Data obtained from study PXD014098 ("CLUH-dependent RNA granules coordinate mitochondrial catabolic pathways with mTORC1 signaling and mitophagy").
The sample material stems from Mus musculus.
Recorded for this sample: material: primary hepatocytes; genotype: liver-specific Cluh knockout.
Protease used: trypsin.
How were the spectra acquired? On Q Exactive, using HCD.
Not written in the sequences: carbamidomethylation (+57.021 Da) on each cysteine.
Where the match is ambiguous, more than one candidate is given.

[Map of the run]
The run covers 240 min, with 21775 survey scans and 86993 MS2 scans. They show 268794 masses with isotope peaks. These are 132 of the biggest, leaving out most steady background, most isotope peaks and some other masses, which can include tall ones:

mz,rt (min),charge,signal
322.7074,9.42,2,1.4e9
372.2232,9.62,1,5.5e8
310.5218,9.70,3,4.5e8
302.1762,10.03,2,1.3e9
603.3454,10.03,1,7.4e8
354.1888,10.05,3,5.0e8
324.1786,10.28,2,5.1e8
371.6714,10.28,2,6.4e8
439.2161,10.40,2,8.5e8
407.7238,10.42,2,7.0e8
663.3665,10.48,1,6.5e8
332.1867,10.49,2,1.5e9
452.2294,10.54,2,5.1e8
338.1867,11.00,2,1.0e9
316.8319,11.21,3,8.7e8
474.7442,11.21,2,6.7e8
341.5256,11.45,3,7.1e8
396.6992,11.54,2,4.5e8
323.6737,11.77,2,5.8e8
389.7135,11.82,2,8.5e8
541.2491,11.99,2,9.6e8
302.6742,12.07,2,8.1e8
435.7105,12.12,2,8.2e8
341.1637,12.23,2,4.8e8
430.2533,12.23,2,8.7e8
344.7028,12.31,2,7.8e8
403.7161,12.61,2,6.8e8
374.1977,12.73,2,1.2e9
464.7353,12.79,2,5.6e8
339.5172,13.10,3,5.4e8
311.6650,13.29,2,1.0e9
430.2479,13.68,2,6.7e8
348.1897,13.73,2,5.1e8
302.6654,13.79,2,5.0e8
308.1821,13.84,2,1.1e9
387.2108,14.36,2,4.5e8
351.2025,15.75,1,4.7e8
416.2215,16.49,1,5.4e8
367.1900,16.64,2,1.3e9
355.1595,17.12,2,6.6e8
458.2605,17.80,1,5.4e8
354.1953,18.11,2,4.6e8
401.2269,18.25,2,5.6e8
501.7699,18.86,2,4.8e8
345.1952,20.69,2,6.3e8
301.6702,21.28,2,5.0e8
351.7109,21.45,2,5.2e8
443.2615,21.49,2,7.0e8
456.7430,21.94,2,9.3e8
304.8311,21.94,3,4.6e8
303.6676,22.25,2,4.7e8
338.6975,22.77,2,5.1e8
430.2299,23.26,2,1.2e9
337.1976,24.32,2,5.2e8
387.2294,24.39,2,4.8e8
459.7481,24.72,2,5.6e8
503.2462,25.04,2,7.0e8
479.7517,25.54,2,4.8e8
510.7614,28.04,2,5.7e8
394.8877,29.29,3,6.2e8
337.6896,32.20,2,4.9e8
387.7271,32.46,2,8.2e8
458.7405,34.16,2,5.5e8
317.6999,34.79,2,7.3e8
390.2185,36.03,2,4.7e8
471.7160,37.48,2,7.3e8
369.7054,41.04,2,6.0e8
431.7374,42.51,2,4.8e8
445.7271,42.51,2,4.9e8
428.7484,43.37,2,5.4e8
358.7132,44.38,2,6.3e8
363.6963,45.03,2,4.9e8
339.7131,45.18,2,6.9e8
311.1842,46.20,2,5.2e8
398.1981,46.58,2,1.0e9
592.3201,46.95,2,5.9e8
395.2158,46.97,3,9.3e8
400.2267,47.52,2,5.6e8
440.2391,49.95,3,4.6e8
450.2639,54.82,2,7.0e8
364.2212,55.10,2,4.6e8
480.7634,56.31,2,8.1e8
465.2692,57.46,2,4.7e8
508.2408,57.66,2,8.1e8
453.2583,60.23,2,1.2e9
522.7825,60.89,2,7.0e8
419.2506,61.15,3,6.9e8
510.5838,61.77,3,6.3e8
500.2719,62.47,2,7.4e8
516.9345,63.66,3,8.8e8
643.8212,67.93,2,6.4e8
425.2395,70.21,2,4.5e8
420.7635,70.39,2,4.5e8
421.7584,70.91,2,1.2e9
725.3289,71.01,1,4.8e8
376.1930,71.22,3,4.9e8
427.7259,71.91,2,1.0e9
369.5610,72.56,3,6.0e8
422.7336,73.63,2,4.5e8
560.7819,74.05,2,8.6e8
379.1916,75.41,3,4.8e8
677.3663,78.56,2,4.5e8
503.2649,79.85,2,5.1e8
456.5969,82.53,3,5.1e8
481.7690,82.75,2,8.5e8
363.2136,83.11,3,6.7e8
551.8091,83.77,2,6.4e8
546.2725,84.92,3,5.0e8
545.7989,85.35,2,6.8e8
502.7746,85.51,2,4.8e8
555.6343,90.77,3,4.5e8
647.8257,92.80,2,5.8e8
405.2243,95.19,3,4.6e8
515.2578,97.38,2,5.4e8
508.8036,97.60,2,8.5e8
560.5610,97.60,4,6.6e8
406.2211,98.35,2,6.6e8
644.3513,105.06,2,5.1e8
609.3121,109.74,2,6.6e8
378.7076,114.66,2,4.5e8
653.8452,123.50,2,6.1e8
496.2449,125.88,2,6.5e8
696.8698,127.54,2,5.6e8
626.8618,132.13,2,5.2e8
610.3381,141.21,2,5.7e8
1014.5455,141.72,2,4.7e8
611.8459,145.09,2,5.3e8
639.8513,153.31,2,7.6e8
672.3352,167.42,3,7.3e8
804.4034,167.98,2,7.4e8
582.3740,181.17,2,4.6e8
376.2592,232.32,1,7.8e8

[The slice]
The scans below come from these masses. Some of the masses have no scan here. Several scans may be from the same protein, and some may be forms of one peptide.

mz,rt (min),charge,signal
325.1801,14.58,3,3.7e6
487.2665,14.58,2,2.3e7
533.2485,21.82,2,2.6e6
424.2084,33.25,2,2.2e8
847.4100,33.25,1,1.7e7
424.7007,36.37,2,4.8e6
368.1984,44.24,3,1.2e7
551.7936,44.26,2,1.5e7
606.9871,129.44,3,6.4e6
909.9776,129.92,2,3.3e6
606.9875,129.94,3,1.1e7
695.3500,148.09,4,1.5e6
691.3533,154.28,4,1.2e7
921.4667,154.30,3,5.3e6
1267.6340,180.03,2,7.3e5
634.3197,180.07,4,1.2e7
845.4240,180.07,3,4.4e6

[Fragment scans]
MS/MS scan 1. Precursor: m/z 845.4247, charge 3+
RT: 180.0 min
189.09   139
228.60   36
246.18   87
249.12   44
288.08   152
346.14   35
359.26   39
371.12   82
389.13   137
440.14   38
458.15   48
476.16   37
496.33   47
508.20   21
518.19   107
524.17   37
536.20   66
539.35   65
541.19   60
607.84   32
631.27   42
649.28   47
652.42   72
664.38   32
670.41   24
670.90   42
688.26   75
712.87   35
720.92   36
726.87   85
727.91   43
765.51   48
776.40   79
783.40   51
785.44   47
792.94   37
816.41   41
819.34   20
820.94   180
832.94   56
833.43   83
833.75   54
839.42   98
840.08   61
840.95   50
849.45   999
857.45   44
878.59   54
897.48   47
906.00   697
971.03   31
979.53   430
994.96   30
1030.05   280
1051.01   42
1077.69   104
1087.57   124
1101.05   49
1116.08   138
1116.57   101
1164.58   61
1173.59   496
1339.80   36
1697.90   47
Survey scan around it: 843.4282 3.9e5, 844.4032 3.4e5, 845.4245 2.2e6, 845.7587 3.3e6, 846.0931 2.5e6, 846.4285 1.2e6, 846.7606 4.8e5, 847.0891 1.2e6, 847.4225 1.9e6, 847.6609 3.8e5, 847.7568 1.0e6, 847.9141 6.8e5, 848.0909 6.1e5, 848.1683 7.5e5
Suggested sequence: STN[Deamidated]GDTFLGGEDFDQALLRHIVK 98%
From: Stress-70 protein, mitochondrial (Hspa9, P38647)
Labelled peaks: 246.18 -> y2; 359.26 -> y3; 496.33 -> y4; 652.42 -> y5; 765.51 -> y6; 878.59 -> y7; 1077.69 -> y9; 539.35 -> y9^2; 1339.80 -> y11; 727.91 -> y12^2; 820.94 -> y14^2; 1697.90 -> y15; 849.45 -> y15^2; 906.00 -> y16^2; 979.53 -> y17^2; 1030.05 -> y18^2; 1087.57 -> y19^2; 1116.08 -> y20^2; 1173.59 -> y21^2; 189.09 -> b2; 476.16 -> b5; 840.95 -> y15-NH3^2; 897.48 -> y16-NH3^2; 1164.58 -> y21-H2O^2; 458.15 -> b5-H2O; 819.34 -> b8-H2O; 839.42 -> precursor-H2O^3; 249.12 -> internal TF; 288.08 -> internal N[Deamidated]GD; 389.13 -> internal TN[Deamidated]GD

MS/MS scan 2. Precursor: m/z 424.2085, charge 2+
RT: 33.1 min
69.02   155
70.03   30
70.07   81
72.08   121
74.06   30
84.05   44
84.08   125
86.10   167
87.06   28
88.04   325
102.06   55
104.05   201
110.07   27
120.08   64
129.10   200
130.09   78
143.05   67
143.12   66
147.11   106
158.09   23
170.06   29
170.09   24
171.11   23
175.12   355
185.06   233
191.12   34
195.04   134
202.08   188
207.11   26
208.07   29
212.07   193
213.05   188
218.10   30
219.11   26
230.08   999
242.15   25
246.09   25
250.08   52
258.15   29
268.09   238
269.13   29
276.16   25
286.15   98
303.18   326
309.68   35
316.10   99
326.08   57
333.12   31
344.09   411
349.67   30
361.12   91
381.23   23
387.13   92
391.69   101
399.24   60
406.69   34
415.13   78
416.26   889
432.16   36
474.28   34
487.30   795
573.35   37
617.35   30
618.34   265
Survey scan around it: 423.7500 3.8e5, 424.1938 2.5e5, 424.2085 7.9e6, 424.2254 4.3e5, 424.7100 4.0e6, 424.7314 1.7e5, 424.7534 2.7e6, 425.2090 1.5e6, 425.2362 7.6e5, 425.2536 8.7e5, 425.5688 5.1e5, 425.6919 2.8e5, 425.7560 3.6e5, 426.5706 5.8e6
Suggested sequence: DNMALQR 99%
From: Stress-70 protein, mitochondrial (Hspa9, P38647)
Labelled peaks: 175.12 -> y1; 303.18 -> y2; 416.26 -> y3; 487.30 -> y4; 618.34 -> y5; 309.68 -> y5^2; 230.08 -> b2; 361.12 -> b3; 432.16 -> b4; 158.09 -> y1-NH3; 286.15 -> y2-NH3; 399.24 -> y3-NH3; 212.07 -> b2-H2O; 213.05 -> b2-NH3; 344.09 -> b3-NH3; 415.13 -> b4-NH3; 88.04 -> a1; 202.08 -> a2; 333.12 -> a3; 218.10 -> internal NM-CO; 242.15 -> internal LQ; 246.09 -> internal NM; 84.05 -> imm Q-NH3; 86.10 -> imm L/I; 87.06 -> imm N; 104.05 -> imm M

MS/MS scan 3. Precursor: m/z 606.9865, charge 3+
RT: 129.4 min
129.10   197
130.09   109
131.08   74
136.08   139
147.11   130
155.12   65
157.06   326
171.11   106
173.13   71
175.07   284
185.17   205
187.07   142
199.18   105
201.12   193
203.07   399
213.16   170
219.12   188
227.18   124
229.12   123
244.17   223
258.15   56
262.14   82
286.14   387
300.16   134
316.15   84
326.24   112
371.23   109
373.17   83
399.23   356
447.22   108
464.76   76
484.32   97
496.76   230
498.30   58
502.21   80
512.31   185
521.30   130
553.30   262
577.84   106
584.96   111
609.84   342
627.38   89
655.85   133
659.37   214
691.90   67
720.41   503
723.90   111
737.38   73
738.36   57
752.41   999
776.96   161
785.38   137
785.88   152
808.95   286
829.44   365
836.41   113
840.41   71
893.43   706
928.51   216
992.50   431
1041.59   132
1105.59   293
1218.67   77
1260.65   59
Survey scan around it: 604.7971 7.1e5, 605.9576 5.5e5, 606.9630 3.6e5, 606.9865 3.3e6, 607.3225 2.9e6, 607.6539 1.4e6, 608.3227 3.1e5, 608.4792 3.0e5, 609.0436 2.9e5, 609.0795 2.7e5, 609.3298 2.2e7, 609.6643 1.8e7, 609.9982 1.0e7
Suggested sequence: SDIGEVILVGGM[Oxidation]TRMPK 60%; SDIGEVILVGGMTRM[Oxidation]PK 40%
From: Stress-70 protein, mitochondrial (Hspa9, P38647)
Labelled peaks (best match): 147.11 -> y1; 244.17 -> y2; 836.41 -> y7; 893.43 -> y8; 447.22 -> y8^2; 992.50 -> y9; 496.76 -> y9^2; 1105.59 -> y10; 553.30 -> y10^2; 1218.67 -> y11; 609.84 -> y11^2; 659.37 -> y12^2; 723.90 -> y13^2; 752.41 -> y14^2; 808.95 -> y15^2; 203.07 -> b2; 316.15 -> b3; 373.17 -> b4; 502.21 -> b5; 129.10 -> y1-H2O; 130.09 -> y1-NH3; 829.44 -> y8-CH4SO; 928.51 -> y9-CH4SO; 1041.59 -> y10-CH4SO; 521.30 -> y10-CH4SO^2; 577.84 -> y11-CH4SO^2; 691.90 -> y13-CH4SO^2; 720.41 -> y14-CH4SO^2; 175.07 -> a2; 171.11 -> internal IG; 185.17 -> internal VI-CO; 187.07 -> internal GE; 199.18 -> internal IL-CO; 201.12 -> internal DI-CO; 213.16 -> internal VI; 227.18 -> internal IL; 229.12 -> internal DI; 286.14 -> internal DIG; 300.16 -> internal IGE; 326.24 -> internal VIL; 399.23 -> internal IGEV

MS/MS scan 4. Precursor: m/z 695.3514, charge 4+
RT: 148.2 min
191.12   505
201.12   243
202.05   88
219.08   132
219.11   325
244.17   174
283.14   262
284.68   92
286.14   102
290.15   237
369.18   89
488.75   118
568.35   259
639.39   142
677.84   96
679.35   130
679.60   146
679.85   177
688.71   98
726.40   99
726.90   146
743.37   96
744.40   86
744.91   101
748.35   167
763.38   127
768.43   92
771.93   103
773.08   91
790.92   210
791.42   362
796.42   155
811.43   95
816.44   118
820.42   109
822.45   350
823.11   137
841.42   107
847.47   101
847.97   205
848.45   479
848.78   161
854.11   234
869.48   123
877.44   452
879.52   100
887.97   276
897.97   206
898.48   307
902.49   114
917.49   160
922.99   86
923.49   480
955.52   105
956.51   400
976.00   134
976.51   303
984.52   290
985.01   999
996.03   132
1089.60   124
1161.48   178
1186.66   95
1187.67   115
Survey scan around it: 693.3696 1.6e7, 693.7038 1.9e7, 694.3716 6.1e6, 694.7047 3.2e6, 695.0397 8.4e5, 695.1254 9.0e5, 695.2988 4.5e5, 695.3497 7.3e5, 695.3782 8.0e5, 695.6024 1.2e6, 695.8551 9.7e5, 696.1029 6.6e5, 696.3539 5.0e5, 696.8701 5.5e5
Suggested sequence: AM[Oxidation]QDAEVSKSDIGEVILVGGMTRMPK 90%
From: Stress-70 protein, mitochondrial (Hspa9, P38647)
Labelled peaks: 244.17 -> y2; 763.38 -> y6; 820.42 -> y7; 877.44 -> y8; 976.51 -> y9; 488.75 -> y9^2; 1089.60 -> y10; 744.40 -> y14^2; 773.08 -> y22^3; 811.43 -> y23^3; 854.11 -> y24^3; 219.08 -> b2; 1161.48 -> b11-NH3; 679.35 -> precursor-CH4SO^4; 679.60 -> precursor-CH4SO^4 M+1

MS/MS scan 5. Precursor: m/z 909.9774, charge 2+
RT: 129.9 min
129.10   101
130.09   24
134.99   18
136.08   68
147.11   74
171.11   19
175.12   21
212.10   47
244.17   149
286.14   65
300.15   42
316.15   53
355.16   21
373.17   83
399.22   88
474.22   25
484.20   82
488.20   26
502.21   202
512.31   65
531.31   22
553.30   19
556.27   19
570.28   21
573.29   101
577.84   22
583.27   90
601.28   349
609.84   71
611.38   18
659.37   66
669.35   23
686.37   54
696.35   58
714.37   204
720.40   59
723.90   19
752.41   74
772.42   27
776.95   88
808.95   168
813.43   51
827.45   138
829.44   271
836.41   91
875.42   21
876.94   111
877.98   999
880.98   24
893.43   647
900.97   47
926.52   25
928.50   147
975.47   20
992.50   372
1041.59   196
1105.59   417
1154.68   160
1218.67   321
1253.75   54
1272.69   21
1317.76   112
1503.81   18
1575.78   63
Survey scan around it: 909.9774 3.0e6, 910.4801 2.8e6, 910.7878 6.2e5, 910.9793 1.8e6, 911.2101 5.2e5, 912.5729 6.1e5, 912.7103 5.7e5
Suggested sequence: SDIGEVILVGGM[Oxidation]TRMPK 95%
From: Stress-70 protein, mitochondrial (Hspa9, P38647)
Labelled peaks: 147.11 -> y1; 244.17 -> y2; 531.31 -> y4; 836.41 -> y7; 893.43 -> y8; 992.50 -> y9; 1105.59 -> y10; 553.30 -> y10^2; 1218.67 -> y11; 609.84 -> y11^2; 659.37 -> y12^2; 723.90 -> y13^2; 1503.81 -> y14; 752.41 -> y14^2; 808.95 -> y15^2; 316.15 -> b3; 373.17 -> b4; 502.21 -> b5; 601.28 -> b6; 714.37 -> b7; 827.45 -> b8; 926.52 -> b9; 1575.78 -> b15; 129.10 -> y1-H2O; 130.09 -> y1-NH3; 772.42 -> y7-CH4SO; 829.44 -> y8-CH4SO; 875.42 -> y8-H2O; 928.50 -> y9-CH4SO; 975.47 -> y9-NH3; 1041.59 -> y10-CH4SO; 1154.68 -> y11-CH4SO; 577.84 -> y11-CH4SO^2; 1253.75 -> y12-CH4SO; 776.95 -> y15-CH4SO^2; 355.16 -> b4-H2O; 484.20 -> b5-H2O; 583.27 -> b6-H2O; 696.35 -> b7-H2O; 474.22 -> a5; 573.29 -> a6; 686.37 -> a7; 877.98 -> precursor-CH4SO^2; 900.97 -> precursor-H2O^2; 171.11 -> internal IG; 286.14 -> internal DIG; 300.15 -> internal IGE; 399.22 -> internal IGEV

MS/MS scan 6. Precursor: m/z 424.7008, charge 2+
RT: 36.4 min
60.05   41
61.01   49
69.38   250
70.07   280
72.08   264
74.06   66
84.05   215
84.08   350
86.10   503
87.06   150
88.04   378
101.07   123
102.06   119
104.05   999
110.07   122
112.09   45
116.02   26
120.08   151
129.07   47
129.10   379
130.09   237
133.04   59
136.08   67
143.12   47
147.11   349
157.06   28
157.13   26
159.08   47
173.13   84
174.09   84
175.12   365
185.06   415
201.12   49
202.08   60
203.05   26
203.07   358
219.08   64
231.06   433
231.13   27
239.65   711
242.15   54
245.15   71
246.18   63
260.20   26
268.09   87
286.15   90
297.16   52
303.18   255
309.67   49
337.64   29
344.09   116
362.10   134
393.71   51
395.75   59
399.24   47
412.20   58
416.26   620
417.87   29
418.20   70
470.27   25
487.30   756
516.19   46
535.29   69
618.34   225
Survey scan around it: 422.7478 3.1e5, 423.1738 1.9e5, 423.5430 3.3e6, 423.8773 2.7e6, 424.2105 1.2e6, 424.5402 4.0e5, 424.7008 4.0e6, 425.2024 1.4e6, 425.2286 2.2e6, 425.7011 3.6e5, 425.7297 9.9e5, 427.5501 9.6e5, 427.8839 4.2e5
Compared with scan 2, this peptide measures about 0.98 Da heavier. Shared peaks include that scan's y1, y2, y3, y4, y5 and y5^2. Shifted by that mass: that scan's b2 to 231.06, b3 to 362.10.
Suggested sequence: DN[Deamidated]MALQR 98%
From: Stress-70 protein, mitochondrial (Hspa9, P38647)
Labelled peaks: 175.12 -> y1; 303.18 -> y2; 416.26 -> y3; 487.30 -> y4; 618.34 -> y5; 309.67 -> y5^2; 231.06 -> b2; 362.10 -> b3; 286.15 -> y2-NH3; 399.24 -> y3-NH3; 470.27 -> y4-NH3; 344.09 -> b3-H2O; 88.04 -> a1; 203.07 -> a2; 242.15 -> internal LQ; 84.05 -> imm Q-NH3; 86.10 -> imm L/I; 101.07 -> imm Q; 104.05 -> imm M; 112.09 -> imm R-NH3

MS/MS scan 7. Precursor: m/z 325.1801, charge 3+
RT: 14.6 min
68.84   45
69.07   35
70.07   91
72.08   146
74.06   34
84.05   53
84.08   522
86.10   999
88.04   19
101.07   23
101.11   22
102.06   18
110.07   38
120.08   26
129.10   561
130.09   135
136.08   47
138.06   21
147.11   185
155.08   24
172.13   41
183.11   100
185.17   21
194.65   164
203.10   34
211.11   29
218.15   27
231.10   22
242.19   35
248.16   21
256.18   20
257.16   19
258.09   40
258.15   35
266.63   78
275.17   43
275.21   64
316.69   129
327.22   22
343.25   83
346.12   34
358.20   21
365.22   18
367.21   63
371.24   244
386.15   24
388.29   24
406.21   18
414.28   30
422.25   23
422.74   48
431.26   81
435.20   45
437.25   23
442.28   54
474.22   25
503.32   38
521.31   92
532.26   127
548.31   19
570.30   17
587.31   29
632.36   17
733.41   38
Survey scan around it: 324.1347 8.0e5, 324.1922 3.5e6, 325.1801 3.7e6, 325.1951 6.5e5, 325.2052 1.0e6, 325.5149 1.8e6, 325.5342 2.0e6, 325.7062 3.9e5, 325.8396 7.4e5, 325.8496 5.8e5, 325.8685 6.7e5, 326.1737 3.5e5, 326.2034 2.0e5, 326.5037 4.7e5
Suggested sequence: RTIAPCQK 99%
From: Stress-70 protein, mitochondrial (Hspa9, P38647)
Labelled peaks: 147.11 -> y1; 74.06 -> y1^2; 275.17 -> y2; 435.20 -> y3; 532.26 -> y4; 266.63 -> y4^2; 258.15 -> b2; 371.24 -> b3; 442.28 -> b4; 129.10 -> y1-H2O; 130.09 -> y1-NH3; 257.16 -> y2-H2O; 343.25 -> a3; 414.28 -> a4; 258.09 -> internal PC; 386.15 -> internal PCQ; 70.07 -> imm P; 84.05 -> imm Q-NH3; 84.08 -> imm K-NH3; 86.10 -> imm L/I; 101.07 -> imm Q; 101.11 -> imm K

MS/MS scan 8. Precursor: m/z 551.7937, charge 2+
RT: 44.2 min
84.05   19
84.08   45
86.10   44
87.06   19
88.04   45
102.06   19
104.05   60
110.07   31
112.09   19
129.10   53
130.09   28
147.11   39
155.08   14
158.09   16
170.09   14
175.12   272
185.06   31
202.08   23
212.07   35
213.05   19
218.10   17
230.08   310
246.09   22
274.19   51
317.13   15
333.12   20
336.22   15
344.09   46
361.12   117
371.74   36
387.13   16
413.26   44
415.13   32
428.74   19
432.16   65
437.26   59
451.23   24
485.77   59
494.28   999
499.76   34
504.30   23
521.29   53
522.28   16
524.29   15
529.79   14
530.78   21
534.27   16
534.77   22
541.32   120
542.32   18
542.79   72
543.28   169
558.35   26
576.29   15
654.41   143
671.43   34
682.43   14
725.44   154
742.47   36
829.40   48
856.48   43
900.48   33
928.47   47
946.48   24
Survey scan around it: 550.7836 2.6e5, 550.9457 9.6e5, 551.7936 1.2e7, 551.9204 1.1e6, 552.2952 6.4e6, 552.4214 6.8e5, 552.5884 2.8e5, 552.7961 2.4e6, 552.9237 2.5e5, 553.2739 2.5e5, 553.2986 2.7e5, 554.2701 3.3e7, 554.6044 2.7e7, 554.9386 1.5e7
Compared with scan 2, the neutral mass is about 255.17 Da heavier. Recurring here: that scan's b2, b3, b4 and y1. Moved by the same mass, divided by the ion's charge: that scan's y2 to 558.35 (y4 here), y3 to 671.43 (y5 here), y4 to 742.47 (y6 here), y5^2 to 437.26 (y7^2 here).
Suggested sequence: DNMALQRVR 99%
From: Stress-70 protein, mitochondrial (Hspa9, P38647)
Labelled peaks: 175.12 -> y1; 274.19 -> y2; 558.35 -> y4; 671.43 -> y5; 336.22 -> y5^2; 742.47 -> y6; 371.74 -> y6^2; 437.26 -> y7^2; 494.28 -> y8^2; 230.08 -> b2; 361.12 -> b3; 432.16 -> b4; 829.40 -> b7; 928.47 -> b8; 158.09 -> y1-NH3; 413.26 -> y3-NH3; 541.32 -> y4-NH3; 654.41 -> y5-NH3; 725.44 -> y6-NH3; 856.48 -> y7-NH3; 428.74 -> y7-NH3^2; 485.77 -> y8-NH3^2; 212.07 -> b2-H2O; 213.05 -> b2-NH3; 344.09 -> b3-NH3; 415.13 -> b4-NH3; 88.04 -> a1; 202.08 -> a2; 333.12 -> a3; 900.48 -> a8; 542.79 -> precursor-H2O^2; 543.28 -> precursor-NH3^2; 218.10 -> internal NM-CO; 246.09 -> internal NM; 317.13 -> internal NMA; 84.05 -> imm Q-NH3; 86.10 -> imm L/I; 87.06 -> imm N; 104.05 -> imm M; 112.09 -> imm R-NH3

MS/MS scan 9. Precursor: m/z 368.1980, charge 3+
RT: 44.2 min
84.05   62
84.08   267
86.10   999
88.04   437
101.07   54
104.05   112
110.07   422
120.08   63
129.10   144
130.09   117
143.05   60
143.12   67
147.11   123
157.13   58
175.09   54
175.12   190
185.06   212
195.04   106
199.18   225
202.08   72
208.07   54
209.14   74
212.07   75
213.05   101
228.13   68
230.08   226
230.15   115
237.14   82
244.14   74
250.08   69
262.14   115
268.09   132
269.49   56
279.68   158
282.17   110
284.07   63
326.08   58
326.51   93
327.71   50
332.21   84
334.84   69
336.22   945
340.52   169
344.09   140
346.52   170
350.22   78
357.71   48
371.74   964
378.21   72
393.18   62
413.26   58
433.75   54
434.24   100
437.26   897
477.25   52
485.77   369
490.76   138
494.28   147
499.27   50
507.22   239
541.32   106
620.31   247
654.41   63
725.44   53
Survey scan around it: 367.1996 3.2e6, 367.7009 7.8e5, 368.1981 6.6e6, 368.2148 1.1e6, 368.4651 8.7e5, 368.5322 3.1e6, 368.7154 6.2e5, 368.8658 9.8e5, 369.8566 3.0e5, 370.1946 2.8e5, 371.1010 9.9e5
The same neutral mass as scan 8, at another charge and at about the same time. Shared peaks include scan 8's b2, y1, y5^2, y6^2, y7^2 and y8^2.
Suggested sequence: DNMALQRVR 99%
From: Stress-70 protein, mitochondrial (Hspa9, P38647)
Labelled peaks: 175.12 -> y1; 279.68 -> y4^2; 336.22 -> y5^2; 371.74 -> y6^2; 437.26 -> y7^2; 494.28 -> y8^2; 230.08 -> b2; 413.26 -> y3-NH3; 541.32 -> y4-NH3; 654.41 -> y5-NH3; 327.71 -> y5-NH3^2; 725.44 -> y6-NH3; 485.77 -> y8-NH3^2; 212.07 -> b2-H2O; 213.05 -> b2-NH3; 344.09 -> b3-NH3; 88.04 -> a1; 202.08 -> a2; 84.05 -> imm Q-NH3; 86.10 -> imm L/I; 101.07 -> imm Q; 104.05 -> imm M

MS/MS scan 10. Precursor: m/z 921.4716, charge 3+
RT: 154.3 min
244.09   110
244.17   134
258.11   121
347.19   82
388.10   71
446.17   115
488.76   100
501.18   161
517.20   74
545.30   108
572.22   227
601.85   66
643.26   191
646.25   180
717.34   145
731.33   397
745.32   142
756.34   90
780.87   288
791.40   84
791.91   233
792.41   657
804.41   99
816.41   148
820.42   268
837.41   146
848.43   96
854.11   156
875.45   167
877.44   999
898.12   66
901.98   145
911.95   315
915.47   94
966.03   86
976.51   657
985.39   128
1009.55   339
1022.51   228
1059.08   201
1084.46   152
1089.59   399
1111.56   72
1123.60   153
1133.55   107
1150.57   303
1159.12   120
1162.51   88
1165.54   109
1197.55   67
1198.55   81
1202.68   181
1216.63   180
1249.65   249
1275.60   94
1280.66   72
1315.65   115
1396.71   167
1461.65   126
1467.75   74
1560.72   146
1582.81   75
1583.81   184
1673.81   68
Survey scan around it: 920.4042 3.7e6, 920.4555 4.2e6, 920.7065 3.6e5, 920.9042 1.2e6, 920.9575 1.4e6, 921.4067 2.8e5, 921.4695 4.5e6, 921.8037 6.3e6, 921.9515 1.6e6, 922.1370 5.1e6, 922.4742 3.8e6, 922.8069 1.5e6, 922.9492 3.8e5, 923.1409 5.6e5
Compared with scan 4, this peptide measures about 15.98 Da lighter. Recurring here: that scan's y2, y7, y8, y9, y9^2, y10 and y24^3.
Suggested sequence: AMQDAEVSKSDIGEVILVGGMTRMPK 99%
From: Stress-70 protein, mitochondrial (Hspa9, P38647)
Labelled peaks: 244.17 -> y2; 820.42 -> y7; 877.44 -> y8; 976.51 -> y9; 488.76 -> y9^2; 1089.59 -> y10; 545.30 -> y10^2; 1202.68 -> y11; 901.98 -> y17^2; 966.03 -> y18^2; 1009.55 -> y19^2; 1059.08 -> y20^2; 1123.60 -> y21^2; 1159.12 -> y22^2; 1216.63 -> y23^2; 1280.66 -> y24^2; 854.11 -> y24^3; 446.17 -> b4; 517.20 -> b5; 646.25 -> b6; 745.32 -> b7; 1162.51 -> b11; 1275.60 -> b12; 1461.65 -> b14; 731.33 -> b14^2; 1560.72 -> b15; 780.87 -> b15^2; 1673.81 -> b16; 837.41 -> b16^2; 915.47 -> precursor-H2O^3; 244.09 -> internal QD

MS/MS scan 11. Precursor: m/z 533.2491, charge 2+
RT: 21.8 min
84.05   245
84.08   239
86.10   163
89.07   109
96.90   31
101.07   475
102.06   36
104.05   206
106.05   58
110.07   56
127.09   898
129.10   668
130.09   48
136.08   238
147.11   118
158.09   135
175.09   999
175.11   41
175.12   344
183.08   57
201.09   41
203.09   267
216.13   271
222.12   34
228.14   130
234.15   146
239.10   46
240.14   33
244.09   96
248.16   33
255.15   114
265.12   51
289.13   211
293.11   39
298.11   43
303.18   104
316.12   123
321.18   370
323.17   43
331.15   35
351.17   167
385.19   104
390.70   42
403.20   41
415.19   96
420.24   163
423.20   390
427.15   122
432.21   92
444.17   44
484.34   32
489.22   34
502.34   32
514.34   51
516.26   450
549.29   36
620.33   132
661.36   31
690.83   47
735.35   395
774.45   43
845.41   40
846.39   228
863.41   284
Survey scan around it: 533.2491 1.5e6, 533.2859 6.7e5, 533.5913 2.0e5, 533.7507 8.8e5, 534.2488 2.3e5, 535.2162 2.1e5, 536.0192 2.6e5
Suggested sequence: AMQDAEVSKS 99%
From: Stress-70 protein, mitochondrial (Hspa9, P38647)
Labelled peaks: 106.05 -> y1; 234.15 -> y2; 321.18 -> y3; 420.24 -> y4; 549.29 -> y5; 620.33 -> y6; 735.35 -> y7; 863.41 -> y8; 432.21 -> y8^2; 203.09 -> b2; 331.15 -> b3; 216.13 -> y2-H2O; 845.41 -> y8-H2O; 846.39 -> y8-NH3; 423.20 -> y8-H2O^2; 489.22 -> y9-NH3^2; 175.09 -> a2; 298.11 -> internal DAE-H2O; 316.12 -> internal DAE; 415.19 -> internal DAEV; 444.17 -> internal QDAE; 84.05 -> imm E-H2O; 84.08 -> imm K-NH3; 101.07 -> imm Q; 102.06 -> imm E; 104.05 -> imm M

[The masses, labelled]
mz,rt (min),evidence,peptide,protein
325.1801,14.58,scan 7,RTIAPCQK,Hspa9
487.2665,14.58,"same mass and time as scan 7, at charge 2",RTIAPCQK,Hspa9
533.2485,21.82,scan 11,AMQDAEVSKS,Hspa9
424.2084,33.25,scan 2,DNMALQR,Hspa9
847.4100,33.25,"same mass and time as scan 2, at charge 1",DNMALQR,Hspa9
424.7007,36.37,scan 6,DN[Deamidated]MALQR,Hspa9
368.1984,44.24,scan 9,DNMALQRVR,Hspa9
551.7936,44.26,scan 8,DNMALQRVR,Hspa9
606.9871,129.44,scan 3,SDIGEVILVGGM[Oxidation]TRMPK (site uncertain),Hspa9
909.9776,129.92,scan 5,SDIGEVILVGGM[Oxidation]TRMPK,Hspa9
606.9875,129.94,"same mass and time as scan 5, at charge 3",SDIGEVILVGGM[Oxidation]TRMPK,Hspa9
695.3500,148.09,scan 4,AM[Oxidation]QDAEVSKSDIGEVILVGGMTRMPK,Hspa9
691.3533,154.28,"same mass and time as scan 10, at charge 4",AMQDAEVSKSDIGEVILVGGMTRMPK,Hspa9
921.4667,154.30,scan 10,AMQDAEVSKSDIGEVILVGGMTRMPK,Hspa9
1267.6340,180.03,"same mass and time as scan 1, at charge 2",STN[Deamidated]GDTFLGGEDFDQALLRHIVK,Hspa9
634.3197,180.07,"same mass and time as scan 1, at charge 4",STN[Deamidated]GDTFLGGEDFDQALLRHIVK,Hspa9
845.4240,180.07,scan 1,STN[Deamidated]GDTFLGGEDFDQALLRHIVK,Hspa9

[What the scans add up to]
- Scans 1, 2, 3, 4, 5, 6, 7, 8, 9, 10 and 11: 7 peptides of Stress-70 protein, mitochondrial (Hspa9, P38647). These scans cover residues 266-288, 301-309 and 361-394 of its 679 residues.